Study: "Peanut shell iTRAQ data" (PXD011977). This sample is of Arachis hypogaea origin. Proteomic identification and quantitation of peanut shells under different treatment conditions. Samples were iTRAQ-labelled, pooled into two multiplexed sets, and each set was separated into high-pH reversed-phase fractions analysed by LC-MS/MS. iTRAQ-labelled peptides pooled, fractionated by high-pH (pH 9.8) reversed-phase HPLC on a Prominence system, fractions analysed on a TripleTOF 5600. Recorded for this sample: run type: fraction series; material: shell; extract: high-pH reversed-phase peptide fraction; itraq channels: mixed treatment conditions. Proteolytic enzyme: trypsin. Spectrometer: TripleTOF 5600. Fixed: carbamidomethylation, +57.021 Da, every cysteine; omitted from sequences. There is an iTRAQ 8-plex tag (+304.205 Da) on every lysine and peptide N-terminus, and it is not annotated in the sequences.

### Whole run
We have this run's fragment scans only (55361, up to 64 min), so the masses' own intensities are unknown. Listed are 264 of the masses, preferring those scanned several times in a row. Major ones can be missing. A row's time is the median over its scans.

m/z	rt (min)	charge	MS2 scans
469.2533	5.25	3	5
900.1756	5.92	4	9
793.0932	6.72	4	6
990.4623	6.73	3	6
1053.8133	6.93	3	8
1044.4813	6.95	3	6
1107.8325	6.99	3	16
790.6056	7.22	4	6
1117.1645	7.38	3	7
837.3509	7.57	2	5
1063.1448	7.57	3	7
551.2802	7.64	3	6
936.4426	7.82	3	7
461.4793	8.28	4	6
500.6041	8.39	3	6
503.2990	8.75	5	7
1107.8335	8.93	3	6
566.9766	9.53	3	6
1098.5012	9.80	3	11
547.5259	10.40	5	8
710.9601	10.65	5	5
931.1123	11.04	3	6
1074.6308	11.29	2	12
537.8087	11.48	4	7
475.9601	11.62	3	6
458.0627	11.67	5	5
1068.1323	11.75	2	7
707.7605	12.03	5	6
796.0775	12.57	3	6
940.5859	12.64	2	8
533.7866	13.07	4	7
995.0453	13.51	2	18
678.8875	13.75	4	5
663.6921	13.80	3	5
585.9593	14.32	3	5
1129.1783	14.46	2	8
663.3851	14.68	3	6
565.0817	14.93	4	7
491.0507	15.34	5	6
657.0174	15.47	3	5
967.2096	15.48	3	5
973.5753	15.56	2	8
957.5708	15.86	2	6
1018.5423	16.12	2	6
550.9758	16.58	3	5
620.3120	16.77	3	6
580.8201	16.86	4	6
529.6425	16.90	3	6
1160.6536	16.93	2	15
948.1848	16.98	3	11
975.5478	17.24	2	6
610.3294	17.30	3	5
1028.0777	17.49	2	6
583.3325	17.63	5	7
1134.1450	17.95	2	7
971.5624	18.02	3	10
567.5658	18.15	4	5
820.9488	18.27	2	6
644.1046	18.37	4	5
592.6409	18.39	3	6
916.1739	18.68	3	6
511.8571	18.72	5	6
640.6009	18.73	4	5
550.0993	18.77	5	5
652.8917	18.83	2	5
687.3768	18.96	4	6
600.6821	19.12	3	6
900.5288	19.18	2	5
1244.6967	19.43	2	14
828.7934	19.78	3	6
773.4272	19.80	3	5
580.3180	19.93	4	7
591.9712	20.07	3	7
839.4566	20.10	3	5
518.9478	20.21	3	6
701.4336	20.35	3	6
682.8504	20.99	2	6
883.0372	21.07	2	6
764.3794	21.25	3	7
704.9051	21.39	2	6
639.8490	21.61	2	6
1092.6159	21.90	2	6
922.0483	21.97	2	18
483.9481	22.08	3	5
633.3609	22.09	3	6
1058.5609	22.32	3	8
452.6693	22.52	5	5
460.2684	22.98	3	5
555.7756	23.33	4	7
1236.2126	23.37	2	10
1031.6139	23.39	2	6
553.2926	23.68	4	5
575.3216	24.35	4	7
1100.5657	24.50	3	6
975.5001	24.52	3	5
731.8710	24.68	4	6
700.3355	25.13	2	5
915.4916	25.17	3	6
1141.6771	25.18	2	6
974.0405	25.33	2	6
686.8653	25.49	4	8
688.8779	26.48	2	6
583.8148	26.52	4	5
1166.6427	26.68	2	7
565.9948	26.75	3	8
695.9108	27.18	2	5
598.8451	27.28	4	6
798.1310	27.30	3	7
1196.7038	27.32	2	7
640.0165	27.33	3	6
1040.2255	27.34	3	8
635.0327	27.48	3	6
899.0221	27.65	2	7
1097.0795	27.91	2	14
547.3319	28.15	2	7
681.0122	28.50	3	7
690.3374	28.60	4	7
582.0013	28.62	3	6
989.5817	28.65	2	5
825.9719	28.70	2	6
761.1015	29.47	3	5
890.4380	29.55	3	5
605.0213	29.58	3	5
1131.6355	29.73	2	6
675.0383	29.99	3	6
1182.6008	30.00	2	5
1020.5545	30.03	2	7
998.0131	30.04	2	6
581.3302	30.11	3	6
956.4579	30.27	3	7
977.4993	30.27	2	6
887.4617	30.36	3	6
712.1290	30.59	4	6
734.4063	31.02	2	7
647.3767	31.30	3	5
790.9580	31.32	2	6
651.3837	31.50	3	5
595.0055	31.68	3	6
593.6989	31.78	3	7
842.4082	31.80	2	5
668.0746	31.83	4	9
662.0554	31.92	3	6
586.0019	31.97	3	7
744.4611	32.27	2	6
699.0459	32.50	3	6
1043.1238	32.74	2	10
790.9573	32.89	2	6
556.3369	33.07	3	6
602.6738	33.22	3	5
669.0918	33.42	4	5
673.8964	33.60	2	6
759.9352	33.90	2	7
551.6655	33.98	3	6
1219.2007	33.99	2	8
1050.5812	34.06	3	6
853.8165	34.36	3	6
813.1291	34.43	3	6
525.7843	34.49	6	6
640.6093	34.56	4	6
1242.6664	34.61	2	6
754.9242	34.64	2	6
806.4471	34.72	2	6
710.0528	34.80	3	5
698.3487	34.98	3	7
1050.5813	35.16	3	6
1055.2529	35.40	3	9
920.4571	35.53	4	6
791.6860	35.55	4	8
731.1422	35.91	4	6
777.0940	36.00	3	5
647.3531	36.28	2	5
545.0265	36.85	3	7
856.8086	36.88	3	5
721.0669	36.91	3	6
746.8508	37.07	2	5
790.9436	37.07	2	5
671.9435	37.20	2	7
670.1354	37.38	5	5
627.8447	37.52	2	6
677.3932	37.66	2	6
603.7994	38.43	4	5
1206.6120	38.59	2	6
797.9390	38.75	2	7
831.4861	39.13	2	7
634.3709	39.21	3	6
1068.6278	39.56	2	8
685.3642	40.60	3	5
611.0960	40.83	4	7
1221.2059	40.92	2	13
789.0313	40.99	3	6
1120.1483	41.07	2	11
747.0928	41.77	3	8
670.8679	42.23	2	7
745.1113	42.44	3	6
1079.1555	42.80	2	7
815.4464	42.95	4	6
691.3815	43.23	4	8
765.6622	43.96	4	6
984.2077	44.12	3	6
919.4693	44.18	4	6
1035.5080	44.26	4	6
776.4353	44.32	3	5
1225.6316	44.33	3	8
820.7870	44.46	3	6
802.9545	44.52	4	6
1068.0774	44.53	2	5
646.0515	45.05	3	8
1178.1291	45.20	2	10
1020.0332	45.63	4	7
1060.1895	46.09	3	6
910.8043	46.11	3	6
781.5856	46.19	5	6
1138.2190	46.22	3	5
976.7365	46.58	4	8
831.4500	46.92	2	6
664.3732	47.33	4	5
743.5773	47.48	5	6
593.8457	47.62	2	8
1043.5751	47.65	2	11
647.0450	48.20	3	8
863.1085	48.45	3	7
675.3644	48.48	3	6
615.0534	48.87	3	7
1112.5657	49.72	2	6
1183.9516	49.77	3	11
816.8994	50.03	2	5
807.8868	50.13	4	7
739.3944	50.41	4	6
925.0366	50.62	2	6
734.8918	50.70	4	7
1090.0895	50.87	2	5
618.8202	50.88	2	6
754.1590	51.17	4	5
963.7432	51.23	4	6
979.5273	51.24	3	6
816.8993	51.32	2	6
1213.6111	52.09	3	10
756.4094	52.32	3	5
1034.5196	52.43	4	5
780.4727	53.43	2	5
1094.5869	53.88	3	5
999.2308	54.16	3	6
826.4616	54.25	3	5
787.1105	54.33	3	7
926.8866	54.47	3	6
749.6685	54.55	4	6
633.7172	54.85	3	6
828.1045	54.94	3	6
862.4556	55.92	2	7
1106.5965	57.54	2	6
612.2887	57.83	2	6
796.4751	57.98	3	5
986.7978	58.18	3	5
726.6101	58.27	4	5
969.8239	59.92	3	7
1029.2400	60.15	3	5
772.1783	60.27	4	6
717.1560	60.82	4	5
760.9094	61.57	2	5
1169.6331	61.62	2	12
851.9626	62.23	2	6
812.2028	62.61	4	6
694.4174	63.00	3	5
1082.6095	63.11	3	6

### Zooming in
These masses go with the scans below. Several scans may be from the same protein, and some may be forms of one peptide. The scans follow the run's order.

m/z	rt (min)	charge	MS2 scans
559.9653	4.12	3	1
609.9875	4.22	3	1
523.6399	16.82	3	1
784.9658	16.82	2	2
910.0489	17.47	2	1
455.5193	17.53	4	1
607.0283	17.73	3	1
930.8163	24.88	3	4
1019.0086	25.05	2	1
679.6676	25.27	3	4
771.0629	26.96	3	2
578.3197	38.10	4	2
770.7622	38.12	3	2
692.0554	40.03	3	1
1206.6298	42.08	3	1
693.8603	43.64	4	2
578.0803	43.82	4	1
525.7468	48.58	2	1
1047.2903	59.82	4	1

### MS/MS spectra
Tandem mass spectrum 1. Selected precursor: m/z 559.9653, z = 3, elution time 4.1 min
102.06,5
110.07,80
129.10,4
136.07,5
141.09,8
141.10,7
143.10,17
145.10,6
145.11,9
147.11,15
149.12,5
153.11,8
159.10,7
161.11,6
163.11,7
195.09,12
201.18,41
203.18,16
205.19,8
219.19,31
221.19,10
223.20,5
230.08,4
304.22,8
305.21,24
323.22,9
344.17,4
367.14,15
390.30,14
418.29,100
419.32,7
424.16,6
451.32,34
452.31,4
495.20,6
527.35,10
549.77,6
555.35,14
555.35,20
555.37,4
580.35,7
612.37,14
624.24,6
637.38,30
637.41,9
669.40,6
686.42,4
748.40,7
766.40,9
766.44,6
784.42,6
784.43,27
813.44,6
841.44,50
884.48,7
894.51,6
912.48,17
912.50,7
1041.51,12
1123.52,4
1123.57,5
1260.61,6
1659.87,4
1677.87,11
Labelled peaks:
ion	m/z
y1 +K	451.32
y2 +E	580.35
y3 +G	637.38
y10	1260.61
b1 +I	418.29
b2 +H	555.35
b3 +G	612.37
b4 +G	669.40
b5 +D	784.43
b6 +G	841.44
b7 +A	912.48
b8 +E	1041.51
b9^2+ +G	549.77
y4-H2O	748.40
b5-H2O	766.40
a1	390.30
a2	527.35
a7	884.48
internal-HG	195.09
internal-GGD	230.08
imm. E	102.06
imm. H	110.07
cleaved tag	305.21
Leading candidate: IHGGDGAEGEK
Confidence in the match: 99%
Protein: Uncharacterized protein (Ahy_A06g029141, A0A445CSM1)

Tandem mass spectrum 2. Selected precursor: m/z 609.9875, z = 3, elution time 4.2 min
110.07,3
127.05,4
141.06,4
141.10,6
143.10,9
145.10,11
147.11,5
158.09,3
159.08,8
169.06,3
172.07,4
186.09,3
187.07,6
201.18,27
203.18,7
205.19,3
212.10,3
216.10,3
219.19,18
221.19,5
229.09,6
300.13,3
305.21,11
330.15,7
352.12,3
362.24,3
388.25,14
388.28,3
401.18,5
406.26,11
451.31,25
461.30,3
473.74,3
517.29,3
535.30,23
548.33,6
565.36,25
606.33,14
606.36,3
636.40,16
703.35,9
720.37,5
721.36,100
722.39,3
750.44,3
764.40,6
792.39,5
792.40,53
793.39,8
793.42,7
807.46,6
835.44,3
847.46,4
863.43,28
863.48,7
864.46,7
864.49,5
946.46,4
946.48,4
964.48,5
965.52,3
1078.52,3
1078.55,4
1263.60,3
Labelled peaks:
ion	m/z
y1 +K	451.31
y2 +N	565.36
y3 +A	636.40
y4 +N	750.44
y5 +G	807.46
y7 +TG	965.52
b1 +T	406.26
b2 +E	535.30
b3 +A	606.33
b4 +D	721.36
b5 +A	792.40
b6 +A	863.43
b7 +T	964.48
b9 +GG	1078.52
b11 +NA	1263.60
y2-NH3	548.33
b2-H2O	517.29
b4-H2O	703.35
b7-H2O	946.46
a5	764.40
a6	835.44
internal-TG-H2O	141.06
internal-NA-CO	158.09
internal-TG	159.08
internal-GN	172.07
internal-NA	186.09
internal-AD	187.07
internal-TGG	216.10
internal-GGN	229.09
internal-NAN	300.13
cleaved tag	305.21
Leading candidate: TEADAATGGNANK
Confidence in the match: 99%
Protein: Uncharacterized protein (Ahy_B05g075272, A0A444Z0X7)

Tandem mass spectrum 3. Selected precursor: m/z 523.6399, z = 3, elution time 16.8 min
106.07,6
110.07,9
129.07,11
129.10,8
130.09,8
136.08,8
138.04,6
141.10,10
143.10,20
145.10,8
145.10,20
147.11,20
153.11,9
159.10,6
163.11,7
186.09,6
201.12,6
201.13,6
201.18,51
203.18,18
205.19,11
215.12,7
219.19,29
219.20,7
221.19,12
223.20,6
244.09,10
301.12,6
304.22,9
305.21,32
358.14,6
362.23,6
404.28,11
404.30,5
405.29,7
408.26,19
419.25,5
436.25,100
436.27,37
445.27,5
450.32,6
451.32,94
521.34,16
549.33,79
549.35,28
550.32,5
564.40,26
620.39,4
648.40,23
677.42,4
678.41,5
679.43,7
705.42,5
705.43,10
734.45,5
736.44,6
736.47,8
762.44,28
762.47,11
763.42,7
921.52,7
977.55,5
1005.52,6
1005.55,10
Labelled peaks:
ion	m/z
y1 +K	451.32
y2 +I	564.40
y3 +D	679.43
y4 +G	736.44
y7 +GGA	921.52
b1 +M	436.25
b2 +L	549.33
b3 +V	648.40
b4 +G	705.43
b5 +G	762.44
b8 +AGD	1005.52
a1	408.26
a2	521.34
a3	620.39
a4	677.42
a5	734.45
internal-AGD	244.09
Leading candidate: MLVGGAGDIK
Confidence in the match: 99%
Protein: T-complex protein 1 subunit zeta (Ahy_A04g017088, A0A445D9Y2)

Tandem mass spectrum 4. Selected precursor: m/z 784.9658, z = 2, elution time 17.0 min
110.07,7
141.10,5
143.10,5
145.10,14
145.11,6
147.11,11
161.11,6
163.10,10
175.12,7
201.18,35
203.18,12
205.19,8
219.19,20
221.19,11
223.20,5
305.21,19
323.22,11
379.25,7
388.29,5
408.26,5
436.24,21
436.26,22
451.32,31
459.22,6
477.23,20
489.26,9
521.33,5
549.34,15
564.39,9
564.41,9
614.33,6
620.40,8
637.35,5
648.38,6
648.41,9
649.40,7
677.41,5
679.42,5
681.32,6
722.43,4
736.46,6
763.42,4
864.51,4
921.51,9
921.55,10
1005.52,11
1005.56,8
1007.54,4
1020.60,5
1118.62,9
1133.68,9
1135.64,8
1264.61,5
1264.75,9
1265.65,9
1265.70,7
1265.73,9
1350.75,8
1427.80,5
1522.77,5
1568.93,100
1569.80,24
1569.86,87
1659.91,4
The same neutral mass as scan 3, in a different charge state and at about the same time. The peaks in common include that scan's b1, b2, b3, b8, y1, y2 and y3.
Labelled peaks:
ion	m/z
y1 +K	451.32
y2 +I	564.41
y3 +D	679.42
y4 +G	736.46
y6 +GA	864.51
y7 +G	921.55
y8 +V	1020.60
y9 +L	1133.68
b1 +M	436.26
b2 +L	549.34
b3 +V	648.41
b8	1005.52
b9 +I	1118.62
a1	408.26
a3	620.40
precursor	1568.93
Leading candidate: MLVGGAGDIK
Confidence in the match: 99%
Protein: T-complex protein 1 subunit zeta (Ahy_A04g017088, A0A445D9Y2)

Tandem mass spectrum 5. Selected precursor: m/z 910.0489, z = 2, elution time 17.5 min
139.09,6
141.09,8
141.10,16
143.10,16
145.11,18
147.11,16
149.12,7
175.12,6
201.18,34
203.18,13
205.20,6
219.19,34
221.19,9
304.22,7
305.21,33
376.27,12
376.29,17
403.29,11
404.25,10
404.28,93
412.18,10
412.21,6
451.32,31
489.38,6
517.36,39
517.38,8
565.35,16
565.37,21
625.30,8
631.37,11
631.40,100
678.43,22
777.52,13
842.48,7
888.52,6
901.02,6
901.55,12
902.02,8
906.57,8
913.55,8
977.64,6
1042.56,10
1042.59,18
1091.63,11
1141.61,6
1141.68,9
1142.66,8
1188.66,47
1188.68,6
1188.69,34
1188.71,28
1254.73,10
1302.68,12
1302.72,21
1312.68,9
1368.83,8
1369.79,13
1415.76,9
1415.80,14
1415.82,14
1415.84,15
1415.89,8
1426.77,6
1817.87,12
Labelled peaks:
ion	m/z
y1 +K	451.32
y2 +N	565.37
y3 +L	678.43
y4 +V	777.52
y5 +E	906.57
y7 +NA	1091.63
y8 +P	1188.69
y9 +N	1302.72
y10 +L	1415.82
b1 +V	404.28
b2 +L	517.36
b3 +N	631.40
b6 +PNA	913.55
b7 +E	1042.59
b9 +VL	1254.73
a1	376.29
a2	489.38
precursor-NH3^2+	901.55
internal-PNAE	412.18
cleaved tag	305.21
Leading candidate: VLNPNAEVLNK
Confidence in the match: 99%
Protein: T-complex protein 1 subunit zeta (Ahy_A04g017088, A0A445D9Y2)

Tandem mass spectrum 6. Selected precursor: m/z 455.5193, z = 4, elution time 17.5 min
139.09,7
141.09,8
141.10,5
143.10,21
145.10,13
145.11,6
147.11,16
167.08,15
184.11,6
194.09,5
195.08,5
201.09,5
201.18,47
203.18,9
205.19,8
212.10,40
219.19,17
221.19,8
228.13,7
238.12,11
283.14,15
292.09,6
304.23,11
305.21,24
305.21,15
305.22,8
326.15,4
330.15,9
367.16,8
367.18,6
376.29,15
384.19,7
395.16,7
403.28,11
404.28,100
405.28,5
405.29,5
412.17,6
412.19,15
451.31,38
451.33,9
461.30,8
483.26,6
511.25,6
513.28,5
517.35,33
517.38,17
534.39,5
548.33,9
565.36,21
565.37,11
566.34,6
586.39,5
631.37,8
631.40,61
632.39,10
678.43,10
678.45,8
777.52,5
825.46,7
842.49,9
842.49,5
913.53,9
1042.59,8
Same neutral mass as scan 5, in a different charge state and at about the same time. Shared peaks include that scan's b2, b3, b6, b7, y1, y2, y3 and y4.
Labelled peaks:
ion	m/z
y1 +K	451.31
y2 +N	565.36
y3 +L	678.45
y4 +V	777.52
b1 +V	404.28
b2 +L	517.35
b3 +N	631.40
b5 +PN	842.49
b6 +A	913.53
b7 +E	1042.59
y2-NH3	548.33
b5-NH3	825.46
a1	376.29
internal-PNA	283.14
cleaved tag	305.21
Leading candidate: VLNPNAEVLNK
Confidence in the match: 99%
Protein: T-complex protein 1 subunit zeta (Ahy_A04g017088, A0A445D9Y2)

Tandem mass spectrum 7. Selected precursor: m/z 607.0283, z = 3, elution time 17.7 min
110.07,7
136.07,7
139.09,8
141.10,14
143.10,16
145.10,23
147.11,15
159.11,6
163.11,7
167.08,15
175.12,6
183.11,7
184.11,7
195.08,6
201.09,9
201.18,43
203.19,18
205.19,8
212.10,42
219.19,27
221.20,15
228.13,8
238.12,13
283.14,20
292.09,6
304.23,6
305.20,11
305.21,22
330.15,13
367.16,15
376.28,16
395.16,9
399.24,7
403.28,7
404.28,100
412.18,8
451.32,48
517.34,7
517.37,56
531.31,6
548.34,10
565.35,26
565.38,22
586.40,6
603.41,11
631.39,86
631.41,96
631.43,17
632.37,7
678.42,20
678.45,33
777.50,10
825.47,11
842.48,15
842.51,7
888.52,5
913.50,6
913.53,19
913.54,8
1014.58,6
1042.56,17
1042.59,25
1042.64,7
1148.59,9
Same neutral mass as scan 6, at another charge and at about the same time. Shared peaks include that scan's b1, b2, b3, b6, b7, y1, y2 and y3.
Labelled peaks:
ion	m/z
y1 +K	451.32
y2 +N	565.35
y3 +L	678.45
y4 +V	777.50
b1 +V	404.28
b2 +L	517.37
b3 +N	631.41
b5 +PN	842.51
b6 +A	913.54
b7 +E	1042.59
y2-NH3	548.34
b5-NH3	825.47
a1	376.28
a3	603.41
a7	1014.58
internal-PNA	283.14
internal-PNAE	412.18
cleaved tag	305.21
Leading candidate: VLNPNAEVLNK
Confidence in the match: 99%
Protein: T-complex protein 1 subunit zeta (Ahy_A04g017088, A0A445D9Y2)

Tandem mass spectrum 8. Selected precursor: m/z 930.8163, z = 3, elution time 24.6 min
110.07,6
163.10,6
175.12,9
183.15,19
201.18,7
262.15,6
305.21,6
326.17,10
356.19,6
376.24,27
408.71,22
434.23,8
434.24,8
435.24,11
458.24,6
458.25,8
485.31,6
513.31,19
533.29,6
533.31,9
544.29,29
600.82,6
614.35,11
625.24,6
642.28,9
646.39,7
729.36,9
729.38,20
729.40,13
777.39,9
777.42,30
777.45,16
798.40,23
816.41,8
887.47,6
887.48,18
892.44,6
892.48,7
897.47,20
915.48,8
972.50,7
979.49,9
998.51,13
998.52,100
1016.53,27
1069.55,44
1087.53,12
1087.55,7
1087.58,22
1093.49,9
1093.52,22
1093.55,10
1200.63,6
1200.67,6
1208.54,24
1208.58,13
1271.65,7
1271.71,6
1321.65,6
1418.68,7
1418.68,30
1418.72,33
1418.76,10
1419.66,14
Labelled peaks:
ion	m/z
y1 +R	175.12
y2 +S	262.15
y4 +TA	434.23
y5 +V	533.31
y6 +I	646.39
y7 +M	777.42
y8 +D	892.44
y9 +S	979.49
y10 +N	1093.52
y11 +D	1208.54
y12 +I	1321.65
y13 +P	1418.68
b1 +A	376.24
b2 +H	513.31
b3 +T	614.35
b4 +D	729.38
b5 +S	816.41
b5^2+	408.71
b6 +V	915.48
b6^2+	458.25
b7 +T	1016.53
b8 +A	1087.58
b8^2+	544.29
b9 +I	1200.67
b9^2+	600.82
b10 +A	1271.71
b4-H2O^2+	356.19
b5-H2O	798.40
b6-H2O	897.47
b7-H2O	998.52
b8-H2O	1069.55
b17-H2O^2+	998.51
a2	485.31
a6	887.48
internal-PID	326.17
imm. H	110.07
Leading candidate: AHTDSVTAIATPIDNSDMIVTASR
Confidence in the match: 99%
Protein: Uncharacterized protein (Ahy_B05g075272, A0A444Z0X7)

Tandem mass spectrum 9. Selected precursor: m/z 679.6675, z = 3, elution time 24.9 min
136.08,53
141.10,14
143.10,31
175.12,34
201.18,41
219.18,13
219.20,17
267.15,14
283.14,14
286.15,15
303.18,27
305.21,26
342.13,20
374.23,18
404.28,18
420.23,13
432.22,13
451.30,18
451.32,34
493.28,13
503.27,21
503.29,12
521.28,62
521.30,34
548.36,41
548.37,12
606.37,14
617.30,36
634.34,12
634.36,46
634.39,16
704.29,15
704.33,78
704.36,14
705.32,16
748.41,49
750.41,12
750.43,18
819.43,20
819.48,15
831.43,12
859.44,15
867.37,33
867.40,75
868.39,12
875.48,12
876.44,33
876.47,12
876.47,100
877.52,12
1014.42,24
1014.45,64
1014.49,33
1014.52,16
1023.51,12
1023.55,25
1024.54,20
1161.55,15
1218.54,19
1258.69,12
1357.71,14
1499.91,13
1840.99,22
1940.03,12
Labelled peaks:
ion	m/z
y1 +R	175.12
y2 +Q	303.18
y3 +E	432.22
y5 +NA	617.30
y6 +S	704.33
y7 +Y	867.40
y8 +F	1014.45
y9 +F	1161.55
y10 +G	1218.54
b2 +SE	521.28
b3 +I	634.36
b4 +N	748.41
b6 +AG	876.47
b7 +F	1023.55
y2-NH3	286.15
b2-H2O	503.27
b6-NH3	859.44
a2	493.28
a3	606.37
imm. Y	136.08
cleaved tag	305.21
Leading candidate: SEINAGFFYSNAEQR
Confidence in the match: 99%
Protein: T-complex protein 1 subunit zeta (Ahy_A04g017088, A0A445D9Y2)

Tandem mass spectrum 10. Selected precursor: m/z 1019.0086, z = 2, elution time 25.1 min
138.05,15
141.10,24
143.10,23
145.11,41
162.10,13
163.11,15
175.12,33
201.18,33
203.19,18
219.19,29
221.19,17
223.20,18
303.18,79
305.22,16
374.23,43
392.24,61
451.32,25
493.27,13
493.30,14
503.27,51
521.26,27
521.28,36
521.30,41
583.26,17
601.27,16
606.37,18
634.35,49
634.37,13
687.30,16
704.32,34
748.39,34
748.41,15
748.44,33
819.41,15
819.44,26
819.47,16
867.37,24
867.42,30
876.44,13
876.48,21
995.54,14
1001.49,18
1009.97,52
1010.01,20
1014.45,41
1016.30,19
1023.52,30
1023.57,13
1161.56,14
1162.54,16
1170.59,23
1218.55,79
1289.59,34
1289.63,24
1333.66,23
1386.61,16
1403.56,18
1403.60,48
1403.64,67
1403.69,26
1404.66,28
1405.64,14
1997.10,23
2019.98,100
Same neutral mass as scan 9, in a different charge state and at about the same time. Recurring here: that scan's b3, b4, b6, y1, y2, y6, y8 and y10.
Labelled peaks:
ion	m/z
y1 +R	175.12
y2 +Q	303.18
y6	704.32
y7 +Y	867.37
y8 +F	1014.45
y10 +GF	1218.55
y11 +A	1289.59
y12 +N	1403.64
b1 +S	392.24
b2 +E	521.28
b3 +I	634.37
b4 +N	748.41
b5 +A	819.44
b6 +G	876.48
b7 +F	1023.52
b8 +F	1170.59
b9 +Y	1333.66
y6-NH3	687.30
y10-NH3^2+	601.27
y12-NH3	1386.61
b2-H2O	503.27
b10-NH3	1403.69
a3	606.37
a7	995.54
precursor-H2O^2+	1010.01
Leading candidate: SEINAGFFYSNAEQR
Confidence in the match: 99%
Protein: T-complex protein 1 subunit zeta (Ahy_A04g017088, A0A445D9Y2)

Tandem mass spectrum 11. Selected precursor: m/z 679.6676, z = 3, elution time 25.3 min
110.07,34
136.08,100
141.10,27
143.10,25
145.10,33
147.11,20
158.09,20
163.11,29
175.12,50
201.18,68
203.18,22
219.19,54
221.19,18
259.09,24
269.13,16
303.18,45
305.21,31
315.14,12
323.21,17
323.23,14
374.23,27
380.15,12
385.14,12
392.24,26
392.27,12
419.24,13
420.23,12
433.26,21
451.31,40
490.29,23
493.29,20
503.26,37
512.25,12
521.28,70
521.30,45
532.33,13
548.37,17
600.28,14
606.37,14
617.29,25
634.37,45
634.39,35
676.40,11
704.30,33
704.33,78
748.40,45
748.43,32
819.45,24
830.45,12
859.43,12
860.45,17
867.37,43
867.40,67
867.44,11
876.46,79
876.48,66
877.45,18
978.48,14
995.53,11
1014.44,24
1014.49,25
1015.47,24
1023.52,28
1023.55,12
The same precursor as scan 9 and at about the same time. Recurring here: that scan's b6, b7, y1, y2, y5, y6, y7 and y8.
Labelled peaks:
ion	m/z
y1 +R	175.12
y2 +Q	303.18
y4 +AE	503.26
y5 +N	617.29
y6 +S	704.33
y7 +Y	867.40
y8 +F	1014.44
b1 +S	392.24
b2 +E	521.30
b3 +I	634.37
b4 +N	748.43
b5 +A	819.45
b6 +G	876.48
b7 +F	1023.55
y1-NH3	158.09
y5-NH3	600.28
a2	493.29
a3	606.37
imm. Y	136.08
Leading candidate: SEINAGFFYSNAEQR
Confidence in the match: 99%
Protein: T-complex protein 1 subunit zeta (Ahy_A04g017088, A0A445D9Y2)

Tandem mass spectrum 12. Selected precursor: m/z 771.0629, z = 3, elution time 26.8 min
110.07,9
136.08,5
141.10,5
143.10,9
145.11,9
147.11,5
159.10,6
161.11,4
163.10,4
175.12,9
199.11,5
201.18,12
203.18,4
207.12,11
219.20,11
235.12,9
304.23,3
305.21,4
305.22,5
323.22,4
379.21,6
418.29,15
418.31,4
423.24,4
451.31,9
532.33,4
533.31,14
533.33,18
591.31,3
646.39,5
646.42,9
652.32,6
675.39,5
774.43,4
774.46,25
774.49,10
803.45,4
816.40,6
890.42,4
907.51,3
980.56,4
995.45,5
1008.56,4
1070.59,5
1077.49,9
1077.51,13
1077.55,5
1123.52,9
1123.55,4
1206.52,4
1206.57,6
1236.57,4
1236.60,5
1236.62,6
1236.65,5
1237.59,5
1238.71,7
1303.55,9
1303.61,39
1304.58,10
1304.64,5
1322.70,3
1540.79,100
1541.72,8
Labelled peaks:
ion	m/z
y1 +R	175.12
y3 +TF	423.24
y6 +YTE	816.40
y9 +GGF	1077.51
y10 +E	1206.52
y11 +P	1303.61
b1 +L	418.31
b2 +N(+0.98)	533.33
b3 +L	646.42
b4 +Q	774.46
b6 +PH	1008.56
imm. H	110.07
imm. Y	136.08
Leading candidate: LN(+0.98)LQPHPEGGFYTETFR
Confidence in the match: 98%
Protein: DUF985 domain-containing protein (Ahy_B04g068900, A0A444ZB05)

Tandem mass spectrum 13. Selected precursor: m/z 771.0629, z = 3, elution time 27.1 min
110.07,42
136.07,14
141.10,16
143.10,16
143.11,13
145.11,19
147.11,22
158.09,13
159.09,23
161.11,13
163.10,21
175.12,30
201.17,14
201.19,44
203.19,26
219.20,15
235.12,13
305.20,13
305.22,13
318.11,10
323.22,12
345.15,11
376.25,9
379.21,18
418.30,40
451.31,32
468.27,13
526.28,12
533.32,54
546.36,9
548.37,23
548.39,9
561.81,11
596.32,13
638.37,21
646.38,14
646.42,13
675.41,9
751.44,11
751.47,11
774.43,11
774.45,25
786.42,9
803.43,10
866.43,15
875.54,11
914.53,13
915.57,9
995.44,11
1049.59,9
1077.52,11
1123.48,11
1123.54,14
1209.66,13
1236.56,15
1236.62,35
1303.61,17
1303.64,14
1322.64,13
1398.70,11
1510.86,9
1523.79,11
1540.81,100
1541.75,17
The same precursor as scan 12 and at about the same time. Shared peaks include scan 12's b2, b3, y1, y9 and y11.
Labelled peaks:
ion	m/z
y1 +R	175.12
y9	1077.52
y11 +PE	1303.61
b1 +L	418.30
b2 +N(+0.98)	533.32
b3 +L	646.42
y1-NH3	158.09
imm. H	110.07
imm. Y	136.07
Leading candidate: LN(+0.98)LQPHPEGGFYTETFR
Confidence in the match: 60%
Could also be: something else, probability 40%
Protein: DUF985 domain-containing protein (Ahy_B04g068900, A0A444ZB05), if the peptide is right

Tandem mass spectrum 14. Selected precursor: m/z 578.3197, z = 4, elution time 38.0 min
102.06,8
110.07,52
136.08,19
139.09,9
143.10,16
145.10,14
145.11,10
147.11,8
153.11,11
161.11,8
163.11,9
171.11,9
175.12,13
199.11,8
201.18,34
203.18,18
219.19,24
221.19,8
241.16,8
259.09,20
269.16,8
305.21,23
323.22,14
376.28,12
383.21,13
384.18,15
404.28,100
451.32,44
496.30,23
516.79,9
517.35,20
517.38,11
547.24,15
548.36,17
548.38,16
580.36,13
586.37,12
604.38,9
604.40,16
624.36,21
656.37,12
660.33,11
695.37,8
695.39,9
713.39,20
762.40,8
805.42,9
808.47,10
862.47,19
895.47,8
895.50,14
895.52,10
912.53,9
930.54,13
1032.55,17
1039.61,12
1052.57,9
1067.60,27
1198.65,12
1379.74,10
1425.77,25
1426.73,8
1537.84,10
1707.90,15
Labelled peaks:
ion	m/z
y1 +K	451.32
y2 +E	580.36
y3 +D	695.39
y4 +L	808.47
y5 +S	895.50
y6 +H	1032.55
y6^2+	516.79
y9 +SFI	1379.74
y11^2+ +TE	805.42
b1 +V	404.28
b2 +L	517.35
b3 +S	604.40
a1	376.28
imm. E	102.06
imm. H	110.07
cleaved tag	305.21
Leading candidate: VLSPTESFIHSLDEK
Confidence in the match: 99%
Protein: ATP citrate synthase (Ahy_A06g027290, A0A445CN78)

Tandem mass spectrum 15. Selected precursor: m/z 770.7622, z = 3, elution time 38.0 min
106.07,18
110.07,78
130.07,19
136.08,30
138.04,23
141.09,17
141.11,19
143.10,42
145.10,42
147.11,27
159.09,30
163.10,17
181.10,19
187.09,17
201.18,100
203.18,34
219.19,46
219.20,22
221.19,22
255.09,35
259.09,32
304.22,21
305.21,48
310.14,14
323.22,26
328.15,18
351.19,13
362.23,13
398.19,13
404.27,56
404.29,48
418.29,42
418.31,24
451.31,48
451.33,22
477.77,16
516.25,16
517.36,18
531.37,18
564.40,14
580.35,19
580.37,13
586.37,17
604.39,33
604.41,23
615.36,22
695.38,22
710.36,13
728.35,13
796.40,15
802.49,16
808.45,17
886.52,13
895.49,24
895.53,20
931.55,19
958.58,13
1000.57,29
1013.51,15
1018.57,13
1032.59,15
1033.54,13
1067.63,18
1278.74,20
Same neutral mass as scan 14, in a different charge state and at about the same time. Shared peaks include that scan's b1, b2, b3, y1, y2, y3 and y5.
Labelled peaks:
ion	m/z
y1 +K	451.31
y2 +E	580.37
y3 +D	695.38
y5 +SL	895.49
b1 +V	404.29
b2 +L	517.36
b3 +S	604.41
b5 +PT	802.49
b6 +E	931.55
b7 +S	1018.57
b9 +FI	1278.74
b12^2+ +HSL	808.45
y11-H2O^2+	796.40
b3-H2O	586.37
b7-H2O	1000.57
internal-PTE-H2O	310.14
internal-PTE	328.15
imm. H	110.07
cleaved tag	305.21
Leading candidate: VLSPTESFIHSLDEK
Confidence in the match: 99%
Protein: ATP citrate synthase (Ahy_A06g027290, A0A445CN78)

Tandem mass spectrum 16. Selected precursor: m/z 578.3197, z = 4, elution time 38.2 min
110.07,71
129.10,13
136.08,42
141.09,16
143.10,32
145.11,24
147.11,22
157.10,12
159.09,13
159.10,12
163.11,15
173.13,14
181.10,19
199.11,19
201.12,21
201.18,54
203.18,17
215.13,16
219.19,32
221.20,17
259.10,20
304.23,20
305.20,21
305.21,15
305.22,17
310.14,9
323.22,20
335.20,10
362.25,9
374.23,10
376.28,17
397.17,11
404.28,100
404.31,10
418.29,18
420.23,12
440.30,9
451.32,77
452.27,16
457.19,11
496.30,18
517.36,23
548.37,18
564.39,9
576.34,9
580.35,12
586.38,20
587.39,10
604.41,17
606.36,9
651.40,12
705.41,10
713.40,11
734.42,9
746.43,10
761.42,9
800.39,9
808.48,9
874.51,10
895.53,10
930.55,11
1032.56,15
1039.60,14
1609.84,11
The same precursor as scan 14 and at about the same time. Shared peaks include scan 14's b1, b2, b3, y1, y2, y4 and y6.
Labelled peaks:
ion	m/z
y1 +K	451.32
y2 +E	580.35
y4 +LD	808.48
y6 +HS	1032.56
y11	1609.84
b1 +V	404.28
b2 +L	517.36
b3 +S	604.41
b3-H2O	586.38
imm. H	110.07
cleaved tag	305.21
Leading candidate: VLSPTESFIHSLDEK
Confidence in the match: 99%
Protein: ATP citrate synthase (Ahy_A06g027290, A0A445CN78)

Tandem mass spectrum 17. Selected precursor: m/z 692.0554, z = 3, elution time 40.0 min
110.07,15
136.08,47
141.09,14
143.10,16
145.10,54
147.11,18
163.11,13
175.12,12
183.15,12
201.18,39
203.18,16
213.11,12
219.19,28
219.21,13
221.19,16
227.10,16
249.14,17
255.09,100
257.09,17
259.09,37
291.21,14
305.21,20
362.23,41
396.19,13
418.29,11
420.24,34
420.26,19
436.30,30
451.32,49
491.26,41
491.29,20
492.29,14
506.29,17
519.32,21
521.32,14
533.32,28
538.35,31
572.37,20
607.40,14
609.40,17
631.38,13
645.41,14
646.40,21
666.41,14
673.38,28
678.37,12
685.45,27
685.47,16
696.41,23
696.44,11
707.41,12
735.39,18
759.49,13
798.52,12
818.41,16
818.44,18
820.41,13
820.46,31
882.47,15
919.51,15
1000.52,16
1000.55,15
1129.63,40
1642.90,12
Labelled peaks: no ion series assigned
Leading candidate: unassigned

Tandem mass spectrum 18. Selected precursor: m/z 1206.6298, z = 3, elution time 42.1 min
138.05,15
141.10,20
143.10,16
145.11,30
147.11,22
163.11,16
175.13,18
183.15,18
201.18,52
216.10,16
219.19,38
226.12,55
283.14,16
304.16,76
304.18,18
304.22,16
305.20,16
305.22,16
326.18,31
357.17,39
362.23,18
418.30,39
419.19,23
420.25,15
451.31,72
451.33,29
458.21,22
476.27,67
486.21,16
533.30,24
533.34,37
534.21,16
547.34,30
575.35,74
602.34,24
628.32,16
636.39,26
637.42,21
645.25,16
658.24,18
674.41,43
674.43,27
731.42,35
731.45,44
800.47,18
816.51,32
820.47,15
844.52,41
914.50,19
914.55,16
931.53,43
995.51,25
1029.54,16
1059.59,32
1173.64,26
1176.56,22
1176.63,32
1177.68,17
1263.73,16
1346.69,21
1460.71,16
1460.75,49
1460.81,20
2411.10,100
Labelled peaks:
ion	m/z
y1 +K	451.31
y3 +SV	637.42
y4 +Y	800.47
y6 +DN	1029.54
y7 +F	1176.63
y9 +GI	1346.69
b1 +G	362.23
b2 +N	476.27
b3 +V	575.35
b4 +V	674.41
b5 +G	731.45
b6 +L	844.52
b7 +S	931.53
b8 +Q	1059.59
b9 +N	1173.64
b12 +TGE	1460.75
a3	547.34
Leading candidate: GNVVGLSQNTGEPIDPQMEGIFDNYSVK selected as M+1
Confidence in the match: 85%
Could also be: something else, probability 15%
Protein: T-complex protein 1 subunit zeta (Ahy_A04g017088, A0A445D9Y2)

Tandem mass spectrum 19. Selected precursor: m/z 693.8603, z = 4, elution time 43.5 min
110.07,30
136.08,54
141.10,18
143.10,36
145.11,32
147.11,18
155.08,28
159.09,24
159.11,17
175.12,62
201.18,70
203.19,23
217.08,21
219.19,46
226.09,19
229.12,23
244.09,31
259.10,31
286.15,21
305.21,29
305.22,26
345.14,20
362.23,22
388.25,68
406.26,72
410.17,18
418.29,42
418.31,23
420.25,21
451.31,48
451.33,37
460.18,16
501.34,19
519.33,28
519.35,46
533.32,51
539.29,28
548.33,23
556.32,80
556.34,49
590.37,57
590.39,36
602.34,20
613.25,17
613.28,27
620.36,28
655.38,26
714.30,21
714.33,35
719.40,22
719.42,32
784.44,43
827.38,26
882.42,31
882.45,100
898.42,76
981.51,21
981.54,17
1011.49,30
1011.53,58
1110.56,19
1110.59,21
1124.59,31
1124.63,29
Labelled peaks:
ion	m/z
y1 +R	175.12
y5	613.28
y6 +T	714.33
y7 +L	827.38
y8 +A	898.42
y9 +I	1011.53
y10 +I	1124.59
b1 +T	406.26
b2 +L	519.35
b3 +A	590.39
b4 +E	719.42
y3-NH3	410.17
b2-H2O	501.34
internal-DTQ	345.14
imm. H	110.07
Leading candidate: TLAENSGLDTQDVIIALTGEHDR
Confidence in the match: 99%
Protein: T-complex protein 1 subunit zeta (Ahy_A04g017088, A0A445D9Y2)

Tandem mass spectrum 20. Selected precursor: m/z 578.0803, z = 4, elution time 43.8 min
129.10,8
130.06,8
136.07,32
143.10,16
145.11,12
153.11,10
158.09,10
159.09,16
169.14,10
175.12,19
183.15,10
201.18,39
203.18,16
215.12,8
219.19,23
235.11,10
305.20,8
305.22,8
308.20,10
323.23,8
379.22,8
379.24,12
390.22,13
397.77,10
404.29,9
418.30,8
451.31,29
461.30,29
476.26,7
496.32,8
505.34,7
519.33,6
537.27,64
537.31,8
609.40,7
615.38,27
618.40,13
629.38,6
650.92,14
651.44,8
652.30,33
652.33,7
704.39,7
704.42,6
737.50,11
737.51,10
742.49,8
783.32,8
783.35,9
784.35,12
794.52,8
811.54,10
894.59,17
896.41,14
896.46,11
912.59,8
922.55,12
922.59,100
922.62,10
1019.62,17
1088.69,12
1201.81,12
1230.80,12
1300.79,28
Labelled peaks:
ion	m/z
y1 +R	175.12
y5	537.27
y6 +D	652.30
y7 +M	783.35
y8 +L	896.41
b1 +K	737.51
b2 +G	794.52
b2^2+	397.77
b3 +Q	922.59
b6^2+ +PPL	615.38
b7 +A	1300.79
b7^2+	650.92
y1-NH3	158.09
a3	894.59
Leading candidate: KGQPPLAILMDFGSAR
Confidence in the match: 90%

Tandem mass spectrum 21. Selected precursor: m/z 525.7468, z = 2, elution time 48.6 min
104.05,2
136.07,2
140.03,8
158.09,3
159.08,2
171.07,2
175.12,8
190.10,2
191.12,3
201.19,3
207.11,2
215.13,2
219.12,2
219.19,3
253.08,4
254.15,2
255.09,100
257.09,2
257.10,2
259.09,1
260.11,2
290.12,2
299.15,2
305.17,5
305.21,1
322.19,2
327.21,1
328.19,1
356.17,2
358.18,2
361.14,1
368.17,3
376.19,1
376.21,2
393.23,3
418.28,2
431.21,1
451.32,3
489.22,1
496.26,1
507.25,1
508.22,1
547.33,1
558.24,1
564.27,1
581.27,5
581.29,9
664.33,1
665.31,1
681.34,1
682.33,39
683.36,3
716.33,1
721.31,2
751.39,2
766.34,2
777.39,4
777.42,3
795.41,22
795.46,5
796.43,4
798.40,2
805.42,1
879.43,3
Labelled peaks: no ion series assigned
Leading candidate: no confident match

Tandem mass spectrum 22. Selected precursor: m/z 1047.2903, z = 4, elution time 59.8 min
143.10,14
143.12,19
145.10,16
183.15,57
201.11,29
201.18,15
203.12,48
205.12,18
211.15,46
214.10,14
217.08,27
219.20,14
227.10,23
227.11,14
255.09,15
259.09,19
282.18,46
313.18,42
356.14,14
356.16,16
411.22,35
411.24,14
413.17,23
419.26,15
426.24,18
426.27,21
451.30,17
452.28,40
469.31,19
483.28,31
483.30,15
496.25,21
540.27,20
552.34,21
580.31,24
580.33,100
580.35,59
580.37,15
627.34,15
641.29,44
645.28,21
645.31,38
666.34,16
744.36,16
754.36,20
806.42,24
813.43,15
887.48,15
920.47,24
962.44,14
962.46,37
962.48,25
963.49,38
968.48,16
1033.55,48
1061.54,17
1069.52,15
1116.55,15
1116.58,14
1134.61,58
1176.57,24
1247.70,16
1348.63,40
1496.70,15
Labelled peaks:
ion	m/z
y6	645.31
y7 +V	744.36
b1 +F	452.28
b2 +Q	580.35
b6	920.47
b7 +L	1033.55
b8 +T	1134.61
b9 +L	1247.70
y2-H2O	217.08
b8-H2O	1116.58
a2	552.34
internal-PLA	282.18
internal-PLAEE	540.27
internal-PITSDL	627.34
Leading candidate: FQPEGGLTLGSDGILGPITSDLPEEGLDLSEVPLAEES
Confidence in the match: 60%
Could also be: something else, probability 40%
Protein: Small ribosomal subunit protein bS1c (Ahy_A01g001129, A0A445EMF5), if the peptide is right

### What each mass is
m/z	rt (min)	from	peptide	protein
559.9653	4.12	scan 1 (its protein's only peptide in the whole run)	IHGGDGAEGEK	Uncharacterized protein (A0A445CSM1) (rests on one peptide)
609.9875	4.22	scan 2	TEADAATGGNANK	Uncharacterized protein (A0A444Z0X7)
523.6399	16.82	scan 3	MLVGGAGDIK	T-complex protein 1 subunit zeta (A0A445D9Y2)
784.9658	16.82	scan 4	MLVGGAGDIK	T-complex protein 1 subunit zeta (A0A445D9Y2)
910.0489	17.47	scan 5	VLNPNAEVLNK	T-complex protein 1 subunit zeta (A0A445D9Y2)
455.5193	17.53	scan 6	VLNPNAEVLNK	T-complex protein 1 subunit zeta (A0A445D9Y2)
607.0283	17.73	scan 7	VLNPNAEVLNK	T-complex protein 1 subunit zeta (A0A445D9Y2)
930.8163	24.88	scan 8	AHTDSVTAIATPIDNSDMIVTASR	Uncharacterized protein (A0A444Z0X7)
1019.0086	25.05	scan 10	SEINAGFFYSNAEQR	T-complex protein 1 subunit zeta (A0A445D9Y2)
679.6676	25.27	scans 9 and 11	SEINAGFFYSNAEQR	T-complex protein 1 subunit zeta (A0A445D9Y2)
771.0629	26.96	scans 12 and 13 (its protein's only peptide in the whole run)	LN(+0.98)LQPHPEGGFYTETFR	DUF985 domain-containing protein (A0A444ZB05) (rests on one peptide)
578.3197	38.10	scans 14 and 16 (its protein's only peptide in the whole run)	VLSPTESFIHSLDEK	ATP citrate synthase (A0A445CN78) (rests on one peptide)
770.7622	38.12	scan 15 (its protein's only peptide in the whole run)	VLSPTESFIHSLDEK	ATP citrate synthase (A0A445CN78) (rests on one peptide)
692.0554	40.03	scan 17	unknown	-
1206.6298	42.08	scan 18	GNVVGLSQNTGEPIDPQMEGIFDNYSVK selected as M+1	T-complex protein 1 subunit zeta (A0A445D9Y2)
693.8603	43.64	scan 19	TLAENSGLDTQDVIIALTGEHDR	T-complex protein 1 subunit zeta (A0A445D9Y2)
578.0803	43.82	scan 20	KGQPPLAILMDFGSAR	-
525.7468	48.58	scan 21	unknown	-
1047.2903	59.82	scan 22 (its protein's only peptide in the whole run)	FQPEGGLTLGSDGILGPITSDLPEEGLDLSEVPLAEES (uncertain)	Small ribosomal subunit protein bS1c (A0A445EMF5), if the peptide is right (rests on one peptide)

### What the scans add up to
- Scans 2 and 8: 2 peptides of Uncharacterized protein (Ahy_B05g075272, A0A444Z0X7). These scans cover residues 13-36 and 277-289 of its 775 residues.
- Scans 3, 4, 5, 6, 7, 9, 10, 11, 18 and 19: 5 peptides of T-complex protein 1 subunit zeta (Ahy_A04g017088, A0A445D9Y2). These scans cover residues 5-15, 45-54, 245-259 and 484-534 of its 565 residues.